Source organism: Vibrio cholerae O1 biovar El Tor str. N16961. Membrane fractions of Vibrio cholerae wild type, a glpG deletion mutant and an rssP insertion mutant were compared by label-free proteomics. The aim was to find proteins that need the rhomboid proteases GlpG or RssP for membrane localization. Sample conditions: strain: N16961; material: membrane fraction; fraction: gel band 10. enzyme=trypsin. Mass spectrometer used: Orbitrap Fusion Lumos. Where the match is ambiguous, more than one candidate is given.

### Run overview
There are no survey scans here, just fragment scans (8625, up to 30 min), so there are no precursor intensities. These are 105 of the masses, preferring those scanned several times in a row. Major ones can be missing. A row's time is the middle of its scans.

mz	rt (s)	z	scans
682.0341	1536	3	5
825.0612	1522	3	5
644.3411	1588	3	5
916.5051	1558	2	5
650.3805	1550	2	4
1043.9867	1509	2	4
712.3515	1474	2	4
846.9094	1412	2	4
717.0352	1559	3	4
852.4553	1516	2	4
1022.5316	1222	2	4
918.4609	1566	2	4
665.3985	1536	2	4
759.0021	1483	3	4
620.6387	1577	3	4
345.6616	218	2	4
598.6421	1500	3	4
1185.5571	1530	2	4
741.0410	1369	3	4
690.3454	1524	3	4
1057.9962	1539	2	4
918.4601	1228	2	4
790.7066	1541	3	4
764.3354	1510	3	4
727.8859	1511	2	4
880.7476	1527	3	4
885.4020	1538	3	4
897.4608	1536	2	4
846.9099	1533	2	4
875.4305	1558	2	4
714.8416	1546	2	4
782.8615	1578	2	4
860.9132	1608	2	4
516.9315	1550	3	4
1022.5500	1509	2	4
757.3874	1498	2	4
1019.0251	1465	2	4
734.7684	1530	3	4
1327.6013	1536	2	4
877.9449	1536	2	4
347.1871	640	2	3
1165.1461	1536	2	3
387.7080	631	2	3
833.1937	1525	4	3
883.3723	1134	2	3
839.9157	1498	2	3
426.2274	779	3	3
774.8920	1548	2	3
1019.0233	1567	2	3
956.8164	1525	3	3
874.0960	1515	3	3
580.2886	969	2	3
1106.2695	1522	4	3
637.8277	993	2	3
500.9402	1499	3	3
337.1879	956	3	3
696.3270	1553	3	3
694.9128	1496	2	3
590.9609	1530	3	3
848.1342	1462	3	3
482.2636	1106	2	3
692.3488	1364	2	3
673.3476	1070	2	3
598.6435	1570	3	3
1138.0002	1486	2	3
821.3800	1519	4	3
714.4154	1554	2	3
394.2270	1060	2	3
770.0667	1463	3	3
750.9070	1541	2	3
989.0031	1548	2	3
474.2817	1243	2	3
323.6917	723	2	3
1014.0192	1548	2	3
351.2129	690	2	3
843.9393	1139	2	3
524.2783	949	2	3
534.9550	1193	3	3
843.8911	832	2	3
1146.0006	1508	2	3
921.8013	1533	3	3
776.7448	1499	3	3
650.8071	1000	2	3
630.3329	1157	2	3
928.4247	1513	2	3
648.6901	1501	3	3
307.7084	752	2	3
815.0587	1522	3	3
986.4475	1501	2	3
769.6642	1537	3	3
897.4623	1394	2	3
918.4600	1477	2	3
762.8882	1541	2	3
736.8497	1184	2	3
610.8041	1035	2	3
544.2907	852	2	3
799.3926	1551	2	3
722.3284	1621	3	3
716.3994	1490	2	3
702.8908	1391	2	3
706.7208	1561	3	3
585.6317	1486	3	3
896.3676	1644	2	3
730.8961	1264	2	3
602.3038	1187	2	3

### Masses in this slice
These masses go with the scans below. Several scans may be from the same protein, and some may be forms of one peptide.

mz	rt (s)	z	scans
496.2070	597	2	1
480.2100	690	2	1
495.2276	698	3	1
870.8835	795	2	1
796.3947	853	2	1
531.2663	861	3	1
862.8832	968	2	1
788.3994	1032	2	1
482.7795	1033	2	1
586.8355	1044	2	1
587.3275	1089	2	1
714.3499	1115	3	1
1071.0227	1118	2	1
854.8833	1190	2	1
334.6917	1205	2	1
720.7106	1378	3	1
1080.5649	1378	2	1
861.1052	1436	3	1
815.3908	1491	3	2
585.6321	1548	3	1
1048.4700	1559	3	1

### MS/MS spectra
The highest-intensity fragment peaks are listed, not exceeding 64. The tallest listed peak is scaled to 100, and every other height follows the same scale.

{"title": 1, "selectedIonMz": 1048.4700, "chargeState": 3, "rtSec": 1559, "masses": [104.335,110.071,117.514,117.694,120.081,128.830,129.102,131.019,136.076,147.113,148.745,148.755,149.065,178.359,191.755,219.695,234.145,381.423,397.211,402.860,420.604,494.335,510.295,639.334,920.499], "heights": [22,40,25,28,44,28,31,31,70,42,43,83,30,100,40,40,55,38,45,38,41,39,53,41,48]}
Peak assignments: -
Peptide candidates: no reliable match

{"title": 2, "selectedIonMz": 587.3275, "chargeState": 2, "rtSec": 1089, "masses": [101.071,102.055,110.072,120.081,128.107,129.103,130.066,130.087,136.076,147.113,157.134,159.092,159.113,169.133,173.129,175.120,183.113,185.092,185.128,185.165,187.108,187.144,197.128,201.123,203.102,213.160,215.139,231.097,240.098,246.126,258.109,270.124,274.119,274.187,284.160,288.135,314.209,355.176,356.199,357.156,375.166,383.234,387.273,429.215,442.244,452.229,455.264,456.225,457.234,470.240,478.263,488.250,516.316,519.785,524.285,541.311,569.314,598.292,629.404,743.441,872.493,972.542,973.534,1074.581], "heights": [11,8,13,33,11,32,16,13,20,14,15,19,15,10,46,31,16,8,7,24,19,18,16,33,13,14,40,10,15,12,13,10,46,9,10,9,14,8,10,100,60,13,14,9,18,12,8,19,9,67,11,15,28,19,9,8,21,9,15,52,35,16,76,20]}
Peak assignments:
m/z 175.12: y1
m/z 274.19: y2
m/z 387.27: y3
m/z 516.32: y4
m/z 629.40: y5
m/z 743.44: y6
m/z 872.49: y7
m/z 973.53: y8
m/z 1074.58: y9
m/z 201.12: b2
m/z 478.26: y8-18^2
m/z 183.11: b2-18
m/z 284.16: b3-18
m/z 173.13: a2
m/z 102.06: immonium E
Peptide candidates:
1. VTTQ[+0.9840]NLEIVR (almost certain)

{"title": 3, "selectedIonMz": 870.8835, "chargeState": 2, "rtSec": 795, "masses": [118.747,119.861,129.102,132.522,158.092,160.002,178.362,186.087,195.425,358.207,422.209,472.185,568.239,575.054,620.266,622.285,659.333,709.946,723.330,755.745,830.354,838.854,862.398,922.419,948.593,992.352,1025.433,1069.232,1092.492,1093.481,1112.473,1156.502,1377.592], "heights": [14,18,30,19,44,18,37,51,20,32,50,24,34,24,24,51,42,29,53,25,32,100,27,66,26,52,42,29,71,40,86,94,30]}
Peak assignments:
m/z 422.21: y4
m/z 622.29: y6
m/z 723.33: y7
m/z 922.42: y9
m/z 1156.50: y11
m/z 186.09: b2
m/z 472.19: b5
m/z 129.10: y1-18
m/z 358.21: y4-64
m/z 659.33: y7-64
m/z 1092.49: y11-64
m/z 568.24: b6-17
m/z 158.09: a2
Peptide candidates:
1. NANDGISM[+15.9949]AQTAEGAM[+15.9949]K (highly likely)

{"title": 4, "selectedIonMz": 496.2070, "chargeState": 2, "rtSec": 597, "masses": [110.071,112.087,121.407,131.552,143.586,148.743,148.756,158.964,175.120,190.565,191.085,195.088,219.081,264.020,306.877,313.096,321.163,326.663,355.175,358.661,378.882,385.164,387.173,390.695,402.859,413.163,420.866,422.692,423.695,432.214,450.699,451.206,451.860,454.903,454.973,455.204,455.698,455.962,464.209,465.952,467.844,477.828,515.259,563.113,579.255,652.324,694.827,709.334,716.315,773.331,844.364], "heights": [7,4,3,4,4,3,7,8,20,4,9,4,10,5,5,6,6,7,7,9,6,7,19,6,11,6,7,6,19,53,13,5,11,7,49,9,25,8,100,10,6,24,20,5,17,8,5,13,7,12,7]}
Peak assignments:
m/z 175.12: y1
m/z 432.21: y4
m/z 579.26: y5
m/z 716.32: y6
m/z 358.66: y6^2
m/z 773.33: y7
m/z 387.17: y7^2
m/z 844.36: y8
m/z 422.69: y8^2
m/z 219.08: b2
m/z 413.16: b4
m/z 515.26: y5-64
m/z 326.66: y6-64^2
m/z 709.33: y7-64
m/z 355.18: y7-64^2
m/z 191.09: a2
m/z 385.16: a4
m/z 464.21: parent-64^2
m/z 110.07: immonium H
m/z 112.09: immonium R-17
Peptide candidates:
1. M[+15.9949]AGHM[+15.9949]GAER (almost certain)

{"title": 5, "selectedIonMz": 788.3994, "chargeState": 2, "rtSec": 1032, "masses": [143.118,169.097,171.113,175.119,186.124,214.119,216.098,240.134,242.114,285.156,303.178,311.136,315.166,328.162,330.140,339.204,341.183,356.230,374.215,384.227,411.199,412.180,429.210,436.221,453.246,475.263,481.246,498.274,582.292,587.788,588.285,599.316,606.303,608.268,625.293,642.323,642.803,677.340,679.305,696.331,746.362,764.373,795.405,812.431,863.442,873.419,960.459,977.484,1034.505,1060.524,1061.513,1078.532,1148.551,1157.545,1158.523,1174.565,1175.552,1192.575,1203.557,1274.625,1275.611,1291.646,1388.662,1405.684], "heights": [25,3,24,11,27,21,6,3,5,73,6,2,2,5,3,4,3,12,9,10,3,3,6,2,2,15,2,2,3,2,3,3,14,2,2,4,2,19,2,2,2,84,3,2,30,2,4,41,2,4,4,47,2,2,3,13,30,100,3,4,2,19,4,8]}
Peak assignments:
m/z 175.12: y1
m/z 303.18: y2
m/z 374.22: y3
m/z 475.26: y4
m/z 606.30: y5
m/z 677.34: y6
m/z 764.37: y7
m/z 863.44: y8
m/z 977.48: y9
m/z 1078.53: y10
m/z 1192.58: y11
m/z 1291.65: y12
m/z 1405.68: y13
m/z 171.11: b2
m/z 285.16: b3
m/z 384.23: b4
m/z 599.32: b6
m/z 812.43: b8
m/z 746.36: y7-18
m/z 960.46: y9-17
m/z 1060.52: y10-18
m/z 1061.51: y10-17
m/z 1174.57: y11-18
m/z 1175.55: y11-17
m/z 587.79: y11-18^2
m/z 1274.63: y12-17
m/z 1388.66: y13-17
m/z 481.25: b5-17
m/z 582.29: b6-17
m/z 696.33: b7-17
m/z 795.41: b8-17
m/z 143.12: a2
m/z 356.23: a4
m/z 186.12: internal-VN-28
m/z 214.12: internal-VN
m/z 216.10: internal-NT
m/z 315.17: internal-VNT
m/z 328.16: internal-NVN
m/z 330.14: internal-NTN
m/z 429.21: internal-NVNT
Peptide candidates:
1. AVNVNTNVSAMTAQR (almost certain)

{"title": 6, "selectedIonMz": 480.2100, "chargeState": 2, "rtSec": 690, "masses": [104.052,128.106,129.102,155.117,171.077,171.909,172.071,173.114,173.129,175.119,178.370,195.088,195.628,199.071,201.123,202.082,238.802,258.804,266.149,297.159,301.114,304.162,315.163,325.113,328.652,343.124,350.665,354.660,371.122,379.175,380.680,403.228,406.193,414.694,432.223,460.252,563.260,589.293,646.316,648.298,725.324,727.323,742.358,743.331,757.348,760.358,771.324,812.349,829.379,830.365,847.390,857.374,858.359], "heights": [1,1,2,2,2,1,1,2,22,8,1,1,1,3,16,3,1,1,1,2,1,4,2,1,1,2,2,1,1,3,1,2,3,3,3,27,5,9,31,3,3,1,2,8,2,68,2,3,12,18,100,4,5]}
Peak assignments:
m/z 175.12: y1
m/z 304.16: y2
m/z 432.22: y4
m/z 563.26: y5
m/z 350.67: y6^2
m/z 757.35: y7
m/z 379.18: y7^2
m/z 414.69: y8^2
m/z 104.05: immonium M
Peptide candidates:
1. MAGHMGAER (highly likely)

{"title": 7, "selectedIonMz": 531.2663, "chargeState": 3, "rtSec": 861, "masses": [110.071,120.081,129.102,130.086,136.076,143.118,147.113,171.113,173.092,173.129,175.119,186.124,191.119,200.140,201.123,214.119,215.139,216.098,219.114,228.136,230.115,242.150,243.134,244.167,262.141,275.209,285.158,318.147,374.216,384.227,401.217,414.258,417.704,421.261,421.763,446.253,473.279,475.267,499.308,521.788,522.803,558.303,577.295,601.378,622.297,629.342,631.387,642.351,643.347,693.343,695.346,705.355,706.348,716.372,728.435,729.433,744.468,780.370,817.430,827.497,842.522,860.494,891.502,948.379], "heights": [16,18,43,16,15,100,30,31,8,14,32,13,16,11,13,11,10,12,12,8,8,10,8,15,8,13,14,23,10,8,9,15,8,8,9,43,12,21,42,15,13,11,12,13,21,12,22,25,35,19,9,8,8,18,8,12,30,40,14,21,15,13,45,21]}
Relative to scan 5, this peptide measures about 15.99 Da heavier. Recurring here: that scan's b2, b3, b4, y1, y3 and y4. Moved by the same mass: that scan's y5 to 622.30, y6 to 693.34, y7 to 780.37.
Peak assignments:
m/z 175.12: y1
m/z 374.22: y3
m/z 475.27: y4
m/z 622.30: y5
m/z 693.34: y6
m/z 780.37: y7
m/z 171.11: b2
m/z 285.16: b3
m/z 384.23: b4
m/z 558.30: y5-64
m/z 629.34: y6-64
m/z 716.37: y7-64
m/z 695.35: b7-18
m/z 143.12: a2
Peptide candidates:
1. AVNVNTNVSAM[+15.9949]TAQR (almost certain)

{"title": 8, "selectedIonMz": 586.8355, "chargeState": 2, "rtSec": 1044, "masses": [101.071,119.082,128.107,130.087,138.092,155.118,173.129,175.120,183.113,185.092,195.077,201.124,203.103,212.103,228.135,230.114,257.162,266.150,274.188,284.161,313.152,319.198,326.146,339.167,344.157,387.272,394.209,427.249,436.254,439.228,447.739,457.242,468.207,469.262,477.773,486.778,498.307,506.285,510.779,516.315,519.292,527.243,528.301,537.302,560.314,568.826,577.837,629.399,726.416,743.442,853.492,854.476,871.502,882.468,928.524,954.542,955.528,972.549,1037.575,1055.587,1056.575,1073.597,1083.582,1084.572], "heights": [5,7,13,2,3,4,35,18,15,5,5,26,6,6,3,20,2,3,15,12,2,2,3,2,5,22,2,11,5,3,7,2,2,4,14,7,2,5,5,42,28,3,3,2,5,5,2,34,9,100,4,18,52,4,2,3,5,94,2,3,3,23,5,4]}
Compared with scan 2, this peptide measures about 0.98 Da lighter. Recurring here: scan 2's b2, y1, y2, y3, y4, y5 and y6. Shifted by that mass: that scan's y7 to 871.50, y8 to 972.55, y9 to 1073.60.
Peak assignments:
m/z 175.12: y1
m/z 274.19: y2
m/z 387.27: y3
m/z 516.32: y4
m/z 629.40: y5
m/z 743.44: y6
m/z 871.50: y7
m/z 436.25: y7^2
m/z 972.55: y8
m/z 486.78: y8^2
m/z 1073.60: y9
m/z 537.30: y9^2
m/z 201.12: b2
m/z 257.16: y2-17
m/z 498.31: y4-18
m/z 726.42: y6-17
m/z 853.49: y7-18
m/z 854.48: y7-17
m/z 427.25: y7-18^2
m/z 954.54: y8-18
m/z 955.53: y8-17
m/z 477.77: y8-18^2
m/z 1055.59: y9-18
m/z 1056.58: y9-17
m/z 528.30: y9-18^2
m/z 183.11: b2-18
m/z 284.16: b3-18
m/z 527.24: b5-17
m/z 173.13: a2
m/z 577.84: parent-18^2
m/z 185.09: internal-TT-18
m/z 203.10: internal-TT
m/z 212.10: internal-TQ-18
m/z 228.14: internal-NL
m/z 230.11: internal-TQ
m/z 326.15: internal-TQN-18
m/z 344.16: internal-TQN
m/z 457.24: internal-TQNL
m/z 101.07: immonium Q
Peptide candidates:
1. VTTQNLEIVR (almost certain)

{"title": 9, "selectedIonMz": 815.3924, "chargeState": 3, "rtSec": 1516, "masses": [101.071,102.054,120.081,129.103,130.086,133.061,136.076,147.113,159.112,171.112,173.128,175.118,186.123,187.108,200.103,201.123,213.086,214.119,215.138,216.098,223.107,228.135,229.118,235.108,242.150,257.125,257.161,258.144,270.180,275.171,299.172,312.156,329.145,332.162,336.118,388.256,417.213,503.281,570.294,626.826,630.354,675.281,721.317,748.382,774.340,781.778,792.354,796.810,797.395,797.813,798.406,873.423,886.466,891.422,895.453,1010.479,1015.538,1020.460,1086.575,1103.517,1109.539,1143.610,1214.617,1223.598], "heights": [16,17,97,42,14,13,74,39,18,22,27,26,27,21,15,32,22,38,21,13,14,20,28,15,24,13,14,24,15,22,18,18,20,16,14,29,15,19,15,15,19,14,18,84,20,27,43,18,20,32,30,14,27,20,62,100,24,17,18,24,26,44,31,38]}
Peak assignments: -
Peptide candidates: no reliable match
Several fragments fit a peptide of similar m/z: VSYGDAQAVETVNVDFGSTDLQK, charge 3, m/z 815.06; its peaks: y1 147.11, b2 187.11, y2 275.17, y3 388.26, y4 503.28, b7 721.32, y7 748.38, b8 792.35, b9 891.42, y8 895.45, y9 1010.48, b10 1020.46, y11 1223.60

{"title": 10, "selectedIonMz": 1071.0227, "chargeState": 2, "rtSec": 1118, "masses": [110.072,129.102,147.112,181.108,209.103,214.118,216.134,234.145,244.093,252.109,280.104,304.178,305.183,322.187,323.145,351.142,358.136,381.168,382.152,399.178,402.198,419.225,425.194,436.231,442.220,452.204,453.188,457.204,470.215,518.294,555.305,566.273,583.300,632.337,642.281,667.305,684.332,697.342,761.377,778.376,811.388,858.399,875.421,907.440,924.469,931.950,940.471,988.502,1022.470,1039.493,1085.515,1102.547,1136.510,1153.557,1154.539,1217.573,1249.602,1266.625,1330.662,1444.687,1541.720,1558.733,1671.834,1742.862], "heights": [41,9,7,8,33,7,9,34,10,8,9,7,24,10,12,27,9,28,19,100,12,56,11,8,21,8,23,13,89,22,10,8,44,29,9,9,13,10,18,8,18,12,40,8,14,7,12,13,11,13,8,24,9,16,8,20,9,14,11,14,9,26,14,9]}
Peak assignments:
m/z 147.11: y1
m/z 234.15: y2
m/z 305.18: y3
m/z 419.23: y4
m/z 518.29: y5
m/z 632.34: y6
m/z 761.38: y7
m/z 875.42: y8
m/z 988.50: y9
m/z 1102.55: y10
m/z 1217.57: y11
m/z 1330.66: y12
m/z 1444.69: y13
m/z 1558.73: y14
m/z 1671.83: y15
m/z 1742.86: y16
m/z 940.47: y17^2
m/z 399.18: b3
m/z 470.22: b4
m/z 583.30: b5
m/z 697.34: b6
m/z 811.39: b7
m/z 924.47: b8
m/z 1039.49: b9
m/z 1266.63: b11
m/z 129.10: y1-18
m/z 216.13: y2-18
m/z 402.20: y4-17
m/z 858.40: y8-17
m/z 1085.52: y10-17
m/z 1541.72: y14-17
m/z 931.95: y17-17^2
m/z 381.17: b3-18
m/z 382.15: b3-17
m/z 452.20: b4-18
m/z 453.19: b4-17
m/z 566.27: b5-17
m/z 907.44: b8-17
m/z 1022.47: b9-17
m/z 1136.51: b10-17
m/z 1249.60: b11-17
m/z 442.22: a4
m/z 555.31: a5
m/z 181.11: internal-HA-28
m/z 209.10: internal-HA
m/z 214.12: internal-NV
m/z 244.09: internal-NE
m/z 252.11: internal-NH
m/z 322.19: internal-HAI
m/z 323.15: internal-NHA
m/z 358.14: internal-NEN
m/z 436.23: internal-NHAI
m/z 457.20: internal-NNLD
m/z 110.07: immonium H
Peptide candidates:
1. FNHAINNLDNINENVNASK (almost certain)

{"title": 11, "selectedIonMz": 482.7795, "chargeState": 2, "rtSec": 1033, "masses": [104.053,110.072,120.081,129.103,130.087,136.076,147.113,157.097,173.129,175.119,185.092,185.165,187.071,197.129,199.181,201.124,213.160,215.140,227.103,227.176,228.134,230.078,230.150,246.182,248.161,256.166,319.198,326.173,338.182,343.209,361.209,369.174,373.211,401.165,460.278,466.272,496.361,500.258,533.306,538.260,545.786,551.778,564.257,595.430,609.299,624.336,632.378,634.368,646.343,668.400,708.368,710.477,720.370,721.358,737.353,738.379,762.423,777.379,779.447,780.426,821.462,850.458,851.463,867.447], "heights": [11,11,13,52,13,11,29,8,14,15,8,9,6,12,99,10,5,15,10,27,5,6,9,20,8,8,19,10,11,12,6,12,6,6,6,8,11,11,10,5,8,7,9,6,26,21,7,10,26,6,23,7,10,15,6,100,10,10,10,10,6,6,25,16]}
Peak assignments:
m/z 147.11: y1
m/z 248.16: y2
m/z 319.20: y3
m/z 466.27: y4
m/z 624.34: y6
m/z 738.38: y7
m/z 851.46: y8
m/z 227.18: b2
m/z 129.10: y1-18
m/z 130.09: y1-17
m/z 230.15: y2-18
m/z 720.37: y7-18
m/z 721.36: y7-17
m/z 199.18: a2
m/z 228.13: internal-LN
m/z 120.08: immonium F
Peptide candidates:
1. LLNGTFATK (highly likely)
Apparently also in the isolation window: AAIVAEYAR, charge 2, m/z 482.27; its peaks: y1 175.12, b3 256.17, y4 538.26, y5 609.30, y6 708.37

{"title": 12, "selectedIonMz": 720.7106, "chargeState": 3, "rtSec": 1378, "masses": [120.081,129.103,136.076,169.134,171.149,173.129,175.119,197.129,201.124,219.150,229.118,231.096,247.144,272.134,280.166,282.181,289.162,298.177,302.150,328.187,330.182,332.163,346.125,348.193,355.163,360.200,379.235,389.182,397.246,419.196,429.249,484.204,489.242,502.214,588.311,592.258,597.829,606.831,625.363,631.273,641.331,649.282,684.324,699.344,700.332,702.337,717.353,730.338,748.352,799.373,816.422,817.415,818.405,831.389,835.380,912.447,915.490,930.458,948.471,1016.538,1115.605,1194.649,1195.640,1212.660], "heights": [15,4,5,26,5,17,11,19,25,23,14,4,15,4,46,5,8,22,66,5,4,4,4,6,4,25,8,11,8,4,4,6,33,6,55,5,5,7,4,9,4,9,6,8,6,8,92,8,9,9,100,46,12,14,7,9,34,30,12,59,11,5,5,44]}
Peak assignments:
m/z 175.12: y1
m/z 289.16: y2
m/z 360.20: y3
m/z 489.24: y4
m/z 588.31: y5
m/z 717.35: y6
m/z 816.42: y7
m/z 915.49: y8
m/z 1016.54: y9
m/z 1115.61: y10
m/z 1212.66: y11
m/z 606.83: y11^2
m/z 247.14: b2
m/z 348.19: b3
m/z 592.26: b5
m/z 649.28: b6
m/z 748.35: b7
m/z 835.38: b8
m/z 948.47: b9
m/z 272.13: y2-17
m/z 699.34: y6-18
m/z 700.33: y6-17
m/z 1194.65: y11-18
m/z 1195.64: y11-17
m/z 597.83: y11-18^2
m/z 330.18: b3-18
m/z 631.27: b6-18
m/z 730.34: b7-18
m/z 930.46: b9-18
m/z 219.15: a2
m/z 169.13: internal-PV-28
m/z 173.13: internal-SI-28
m/z 197.13: internal-PV
m/z 201.12: internal-SI
m/z 229.12: internal-VE
m/z 231.10: internal-TE
m/z 280.17: internal-SIP-18
m/z 298.18: internal-SIP
m/z 328.19: internal-VVE
m/z 346.13: internal-TED
m/z 397.25: internal-VSIP
m/z 120.08: immonium F
Peptide candidates:
1. VFTEDGVSIPVTVVEVEANR (almost certain)

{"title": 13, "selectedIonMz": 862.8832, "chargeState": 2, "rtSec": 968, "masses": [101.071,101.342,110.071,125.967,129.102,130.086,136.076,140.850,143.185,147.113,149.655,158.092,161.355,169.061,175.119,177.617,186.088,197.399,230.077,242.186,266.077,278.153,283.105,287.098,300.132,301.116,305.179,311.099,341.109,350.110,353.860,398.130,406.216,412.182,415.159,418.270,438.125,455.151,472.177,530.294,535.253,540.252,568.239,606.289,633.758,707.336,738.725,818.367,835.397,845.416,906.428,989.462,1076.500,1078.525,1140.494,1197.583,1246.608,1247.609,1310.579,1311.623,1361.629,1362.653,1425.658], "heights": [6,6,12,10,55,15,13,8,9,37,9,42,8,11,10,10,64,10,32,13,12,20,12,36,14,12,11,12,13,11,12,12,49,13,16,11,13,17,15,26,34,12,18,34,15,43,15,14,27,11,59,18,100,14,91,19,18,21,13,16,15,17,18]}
Compared with scan 3, this peptide measures about 16.00 Da lighter. Shared peaks include that scan's b2 and b5. Moved by the same mass: scan 3's y4 to 406.22, y6 to 606.29, y7 to 707.34, y9 to 906.43, y11 to 1140.49.
Peak assignments:
m/z 147.11: y1
m/z 278.15: y2
m/z 406.22: y4
m/z 535.25: y5
m/z 606.29: y6
m/z 707.34: y7
m/z 835.40: y8
m/z 906.43: y9
m/z 1140.49: y11
m/z 1425.66: y14
m/z 186.09: b2
m/z 300.13: b3
m/z 415.16: b4
m/z 472.18: b5
m/z 129.10: y1-18
m/z 130.09: y1-17
m/z 818.37: y8-17
m/z 1076.50: y11-64
m/z 1246.61: y13-64
m/z 1361.63: y14-64
m/z 169.06: b2-17
m/z 283.11: b3-17
m/z 398.13: b4-17
m/z 455.15: b5-17
m/z 568.24: b6-17
m/z 158.09: a2
m/z 230.08: internal-ND
m/z 287.10: internal-NDG
m/z 301.12: internal-AND
m/z 101.07: immonium Q
m/z 1247.61: y13-64 iso1
Peptide candidates:
1. NANDGISM[+15.9949]AQTAEGAMK (almost certain)

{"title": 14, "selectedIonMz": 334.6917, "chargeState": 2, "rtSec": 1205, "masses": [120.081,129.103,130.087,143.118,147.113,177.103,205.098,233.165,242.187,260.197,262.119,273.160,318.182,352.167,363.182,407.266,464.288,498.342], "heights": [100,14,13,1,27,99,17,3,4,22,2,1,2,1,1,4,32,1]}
Peak assignments: -
Peptide candidates: unknown

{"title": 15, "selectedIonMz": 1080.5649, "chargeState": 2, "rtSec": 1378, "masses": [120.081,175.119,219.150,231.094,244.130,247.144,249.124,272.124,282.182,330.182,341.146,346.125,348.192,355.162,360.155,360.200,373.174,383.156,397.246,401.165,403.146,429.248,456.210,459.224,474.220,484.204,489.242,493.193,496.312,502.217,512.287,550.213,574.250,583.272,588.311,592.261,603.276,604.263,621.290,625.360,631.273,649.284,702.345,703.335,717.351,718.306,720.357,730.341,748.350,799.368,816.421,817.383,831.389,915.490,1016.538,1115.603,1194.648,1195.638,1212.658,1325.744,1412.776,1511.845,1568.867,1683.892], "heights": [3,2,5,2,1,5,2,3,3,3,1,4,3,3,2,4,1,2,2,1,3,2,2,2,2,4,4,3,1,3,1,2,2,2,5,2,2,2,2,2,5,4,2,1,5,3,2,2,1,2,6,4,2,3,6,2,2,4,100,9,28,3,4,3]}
Same neutral mass as scan 12, in a different charge state and at about the same time. Shared peaks include scan 12's y4, y5, y6, y7, y8, y9, y10 and y11.
Peak assignments:
m/z 175.12: y1
m/z 360.20: y3
m/z 489.24: y4
m/z 588.31: y5
m/z 717.35: y6
m/z 816.42: y7
m/z 915.49: y8
m/z 1016.54: y9
m/z 1115.60: y10
m/z 1212.66: y11
m/z 1325.74: y12
m/z 1412.78: y13
m/z 1511.85: y14
m/z 1568.87: y15
m/z 1683.89: y16
m/z 247.14: b2
m/z 348.19: b3
m/z 592.26: b5
m/z 649.28: b6
m/z 748.35: b7
m/z 1194.65: y11-18
m/z 1195.64: y11-17
m/z 330.18: b3-18
m/z 459.22: b4-18
m/z 574.25: b5-18
m/z 631.27: b6-18
m/z 730.34: b7-18
m/z 219.15: a2
m/z 621.29: a6
m/z 720.36: a7
m/z 244.13: internal-GVS
m/z 249.12: internal-FT
m/z 272.12: internal-DGV
m/z 346.13: internal-TED
m/z 397.25: internal-VSIP
m/z 401.17: internal-EDGV
m/z 403.15: internal-TEDG
m/z 493.19: internal-FTED
m/z 496.31: internal-PVTVV
m/z 625.36: internal-PVTVVE
m/z 120.08: immonium F
Peptide candidates:
1. VFTEDGVSIPVTVVEVEANR (almost certain)

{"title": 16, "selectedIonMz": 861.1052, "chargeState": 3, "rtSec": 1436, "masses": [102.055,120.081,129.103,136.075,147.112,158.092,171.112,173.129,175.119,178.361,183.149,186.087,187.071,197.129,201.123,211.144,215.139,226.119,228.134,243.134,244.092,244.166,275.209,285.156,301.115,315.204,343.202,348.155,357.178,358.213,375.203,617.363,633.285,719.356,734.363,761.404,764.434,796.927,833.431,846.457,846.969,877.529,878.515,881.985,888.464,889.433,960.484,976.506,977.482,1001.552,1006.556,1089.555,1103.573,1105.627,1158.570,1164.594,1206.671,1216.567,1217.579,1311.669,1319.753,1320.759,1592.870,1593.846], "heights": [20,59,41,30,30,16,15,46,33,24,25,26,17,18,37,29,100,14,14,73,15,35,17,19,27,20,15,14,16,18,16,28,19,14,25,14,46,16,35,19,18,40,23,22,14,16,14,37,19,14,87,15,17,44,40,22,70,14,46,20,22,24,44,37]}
Peak assignments:
m/z 147.11: y1
m/z 275.21: y2
m/z 617.36: y5
m/z 764.43: y6
m/z 877.53: y7
m/z 1006.56: y8
m/z 1105.63: y9
m/z 1206.67: y10
m/z 1319.75: y11
m/z 1592.87: y14
m/z 796.93: y14^2
m/z 846.46: y15^2
m/z 881.99: y16^2
m/z 243.13: b2
m/z 357.18: b3
m/z 129.10: y1-18
m/z 215.14: a2
m/z 171.11: internal-AV
m/z 173.13: internal-TV-28
m/z 187.07: internal-GE
m/z 201.12: internal-TV
m/z 228.13: internal-AVG
m/z 244.09: internal-EN
m/z 301.12: internal-ENG
m/z 348.16: internal-EFA
m/z 375.20: internal-LFN
m/z 102.06: immonium E
m/z 120.08: immonium F
m/z 1320.76: y11 iso1
Peptide candidates:
1. LENGEEFAVGSELTVELFNEVKK (almost certain)

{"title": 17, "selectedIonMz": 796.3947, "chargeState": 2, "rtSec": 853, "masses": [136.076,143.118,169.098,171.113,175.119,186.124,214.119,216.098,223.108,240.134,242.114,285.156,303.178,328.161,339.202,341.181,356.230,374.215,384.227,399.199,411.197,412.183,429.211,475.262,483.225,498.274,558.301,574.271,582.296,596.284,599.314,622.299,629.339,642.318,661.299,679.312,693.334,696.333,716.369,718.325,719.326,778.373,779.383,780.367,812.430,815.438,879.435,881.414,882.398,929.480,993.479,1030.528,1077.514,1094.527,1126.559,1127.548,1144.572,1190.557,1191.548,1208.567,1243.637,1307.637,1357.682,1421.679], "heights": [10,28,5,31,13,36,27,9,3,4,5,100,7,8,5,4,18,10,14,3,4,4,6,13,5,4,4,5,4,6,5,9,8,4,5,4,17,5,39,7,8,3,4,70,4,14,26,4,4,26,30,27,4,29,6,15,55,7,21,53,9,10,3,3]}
Same neutral mass as scan 7, in a different charge state and at about the same time. The peaks in common include that scan's b3, b4, y1, y3, y4, y5, y6 and y7.
Peak assignments:
m/z 175.12: y1
m/z 303.18: y2
m/z 374.22: y3
m/z 475.26: y4
m/z 622.30: y5
m/z 693.33: y6
m/z 780.37: y7
m/z 879.44: y8
m/z 993.48: y9
m/z 1094.53: y10
m/z 1208.57: y11
m/z 1307.64: y12
m/z 1421.68: y13
m/z 171.11: b2
m/z 285.16: b3
m/z 384.23: b4
m/z 599.31: b6
m/z 812.43: b8
m/z 558.30: y5-64
m/z 629.34: y6-64
m/z 716.37: y7-64
m/z 815.44: y8-64
m/z 929.48: y9-64
m/z 1030.53: y10-64
m/z 1144.57: y11-64
m/z 1190.56: y11-18
m/z 1191.55: y11-17
m/z 1243.64: y12-64
m/z 1357.68: y13-64
m/z 696.33: b7-17
m/z 143.12: a2
m/z 356.23: a4
m/z 186.12: internal-VN-28
m/z 214.12: internal-VN
m/z 216.10: internal-NT
m/z 328.16: internal-NVN
m/z 429.21: internal-NVNT
Peptide candidates:
1. AVNVNTNVSAM[+15.9949]TAQR (almost certain)

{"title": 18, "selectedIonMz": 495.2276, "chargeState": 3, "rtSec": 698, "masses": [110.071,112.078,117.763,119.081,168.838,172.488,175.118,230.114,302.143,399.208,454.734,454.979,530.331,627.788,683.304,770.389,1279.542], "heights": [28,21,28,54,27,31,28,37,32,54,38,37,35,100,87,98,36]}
Peak assignments:
m/z 175.12: y1
m/z 399.21: y3
m/z 770.39: y7
m/z 627.79: y11^2
m/z 230.11: b2
m/z 683.30: y12-17^2
m/z 110.07: immonium H
Peptide candidates:
1. TQDMTHGNSLSHR (highly likely)

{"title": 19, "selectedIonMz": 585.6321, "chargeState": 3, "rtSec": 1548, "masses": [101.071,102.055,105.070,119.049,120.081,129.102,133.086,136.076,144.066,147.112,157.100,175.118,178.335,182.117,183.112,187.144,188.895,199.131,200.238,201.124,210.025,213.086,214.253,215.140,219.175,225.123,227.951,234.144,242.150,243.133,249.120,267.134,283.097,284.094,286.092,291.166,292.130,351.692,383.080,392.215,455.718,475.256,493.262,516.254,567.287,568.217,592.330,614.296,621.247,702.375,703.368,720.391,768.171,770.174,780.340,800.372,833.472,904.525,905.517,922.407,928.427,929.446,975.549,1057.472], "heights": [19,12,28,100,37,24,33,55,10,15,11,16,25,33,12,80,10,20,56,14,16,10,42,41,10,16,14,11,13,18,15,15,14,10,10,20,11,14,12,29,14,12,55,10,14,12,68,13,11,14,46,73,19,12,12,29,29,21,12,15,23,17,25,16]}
Peak assignments:
m/z 147.11: y1
m/z 234.14: y2
m/z 291.17: y3
m/z 392.22: y4
m/z 493.26: y5
m/z 592.33: y6
m/z 720.39: y7
m/z 833.47: y8
m/z 975.55: y10
m/z 215.14: b2
m/z 780.34: b7
m/z 922.41: b9
m/z 129.10: y1-18
m/z 475.26: y5-18
m/z 702.38: y7-18
m/z 703.37: y7-17
m/z 351.69: y7-18^2
m/z 187.14: a2
m/z 183.11: internal-VT-18
m/z 201.12: internal-VT
m/z 225.12: internal-LE-18
m/z 242.15: internal-IQ
m/z 243.13: internal-LE
m/z 292.13: internal-GYA
m/z 101.07: immonium Q
m/z 102.06: immonium E
m/z 136.08: immonium Y
Peptide candidates:
1. TLETDGYAAIQVTTGSK (almost certain)

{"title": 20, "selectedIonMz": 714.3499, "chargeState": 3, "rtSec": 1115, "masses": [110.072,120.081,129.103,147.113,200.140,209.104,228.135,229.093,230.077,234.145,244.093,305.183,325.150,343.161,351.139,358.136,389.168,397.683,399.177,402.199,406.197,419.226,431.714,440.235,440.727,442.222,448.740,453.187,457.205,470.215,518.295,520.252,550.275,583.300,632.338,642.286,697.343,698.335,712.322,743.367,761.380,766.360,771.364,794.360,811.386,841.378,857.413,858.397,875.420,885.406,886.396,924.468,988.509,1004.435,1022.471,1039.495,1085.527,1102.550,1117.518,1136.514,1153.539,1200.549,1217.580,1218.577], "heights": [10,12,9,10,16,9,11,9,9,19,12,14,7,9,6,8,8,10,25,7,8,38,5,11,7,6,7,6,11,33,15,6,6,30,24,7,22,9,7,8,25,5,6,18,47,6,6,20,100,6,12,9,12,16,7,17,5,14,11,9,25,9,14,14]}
The same neutral mass as scan 10, at another charge and at about the same time. Shared peaks include that scan's y4, y5, y6, y7, y8, y9, y10 and y11.
Peak assignments:
m/z 147.11: y1
m/z 234.15: y2
m/z 305.18: y3
m/z 419.23: y4
m/z 518.30: y5
m/z 632.34: y6
m/z 761.38: y7
m/z 875.42: y8
m/z 988.51: y9
m/z 1102.55: y10
m/z 1217.58: y11
m/z 399.18: b3
m/z 470.22: b4
m/z 583.30: b5
m/z 697.34: b6
m/z 811.39: b7
m/z 406.20: b7^2
m/z 924.47: b8
m/z 1039.50: b9
m/z 520.25: b9^2
m/z 1153.54: b10
m/z 129.10: y1-18
m/z 402.20: y4-17
m/z 743.37: y7-18
m/z 857.41: y8-18
m/z 858.40: y8-17
m/z 1085.53: y10-17
m/z 1200.55: y11-17
m/z 771.36: y14-17^2
m/z 453.19: b4-17
m/z 794.36: b7-17
m/z 397.68: b7-17^2
m/z 1022.47: b9-17
m/z 1136.51: b10-17
m/z 442.22: a4
m/z 200.14: internal-IN-28
m/z 209.10: internal-HA
m/z 228.14: internal-IN
m/z 229.09: internal-NN
m/z 230.08: internal-DN
m/z 244.09: internal-NE
m/z 343.16: internal-NLD
m/z 358.14: internal-NEN
m/z 457.21: internal-NNLD
m/z 110.07: immonium H
m/z 120.08: immonium F
m/z 1218.58: y11 iso1
Peptide candidates:
1. FNHAINNLDNINENVNASK (almost certain)

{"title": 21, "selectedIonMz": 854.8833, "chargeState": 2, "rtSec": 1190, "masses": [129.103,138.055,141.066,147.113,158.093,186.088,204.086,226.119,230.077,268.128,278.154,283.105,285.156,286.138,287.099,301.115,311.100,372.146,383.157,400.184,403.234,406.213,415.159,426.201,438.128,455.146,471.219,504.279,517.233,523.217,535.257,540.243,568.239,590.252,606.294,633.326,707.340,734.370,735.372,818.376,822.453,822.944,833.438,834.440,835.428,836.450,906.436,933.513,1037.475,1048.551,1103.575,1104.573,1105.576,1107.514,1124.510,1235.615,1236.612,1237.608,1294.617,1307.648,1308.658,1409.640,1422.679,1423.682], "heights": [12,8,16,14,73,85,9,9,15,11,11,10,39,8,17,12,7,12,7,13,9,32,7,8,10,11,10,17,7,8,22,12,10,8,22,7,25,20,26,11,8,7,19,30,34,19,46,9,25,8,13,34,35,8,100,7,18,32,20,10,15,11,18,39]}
Relative to scan 13, this peptide measures about 16.00 Da lighter. Recurring here: that scan's b4, y1, y2, y4, y5, y6, y7 and y9. Moved by the same mass: that scan's y11 to 1124.51, y14 to 1409.64.
Peak assignments:
m/z 147.11: y1
m/z 278.15: y2
m/z 406.21: y4
m/z 535.26: y5
m/z 606.29: y6
m/z 707.34: y7
m/z 906.44: y9
m/z 1037.48: y10
m/z 1124.51: y11
m/z 1294.62: y13
m/z 1409.64: y14
m/z 186.09: b2
m/z 415.16: b4
m/z 129.10: y1-18
m/z 818.38: y8-17
m/z 283.11: b3-17
m/z 568.24: b6-17
m/z 158.09: a2
m/z 230.08: internal-ND
m/z 286.14: internal-DGI
m/z 287.10: internal-NDG
m/z 301.12: internal-AND
m/z 400.18: internal-NDGI
Peptide candidates:
1. NANDGISMAQTAEGAMK (almost certain)

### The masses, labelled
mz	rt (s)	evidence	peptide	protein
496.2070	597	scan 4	M[+15.9949]AGHM[+15.9949]GAER	rplC
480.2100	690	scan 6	MAGHMGAER	rplC
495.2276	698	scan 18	TQDMTHGNSLSHR	rplC
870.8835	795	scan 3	NANDGISM[+15.9949]AQTAEGAM[+15.9949]K	flaC
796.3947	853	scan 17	AVNVNTNVSAM[+15.9949]TAQR	flaC
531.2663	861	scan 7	AVNVNTNVSAM[+15.9949]TAQR	flaC
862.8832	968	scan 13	NANDGISM[+15.9949]AQTAEGAMK	flaC
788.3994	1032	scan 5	AVNVNTNVSAMTAQR	flaC
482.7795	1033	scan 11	LLNGTFATK	flaC
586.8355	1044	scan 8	VTTQNLEIVR	rplC
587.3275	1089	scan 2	VTTQ[+0.9840]NLEIVR	rplC
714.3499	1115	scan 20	FNHAINNLDNINENVNASK	flaC
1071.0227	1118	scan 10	FNHAINNLDNINENVNASK	flaC
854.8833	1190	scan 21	NANDGISMAQTAEGAMK	flaC
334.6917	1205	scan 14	unassigned	-
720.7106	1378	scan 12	VFTEDGVSIPVTVVEVEANR	rplC
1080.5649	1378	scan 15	VFTEDGVSIPVTVVEVEANR	rplC
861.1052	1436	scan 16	LENGEEFAVGSELTVELFNEVKK	rplC
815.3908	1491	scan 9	unassigned	-
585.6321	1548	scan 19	TLETDGYAAIQVTTGSK	rplC
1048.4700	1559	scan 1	unassigned	-

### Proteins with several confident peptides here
- Scans 2, 4, 6, 8, 12, 15, 16, 18 and 19: 6 peptides of Large ribosomal subunit protein uL3 (rplC, Q9KNY4). These scans cover residues 14-33, 39-55, 84-106, 129-141 and 161-179 of its 209 residues.
- Scans 3, 5, 7, 10, 11, 13, 17, 20 and 21: 4 peptides of Flagellin C (flaC, P0C6C5). These scans cover residues 2-16, 67-83, 137-145 and 315-333 of its 377 residues.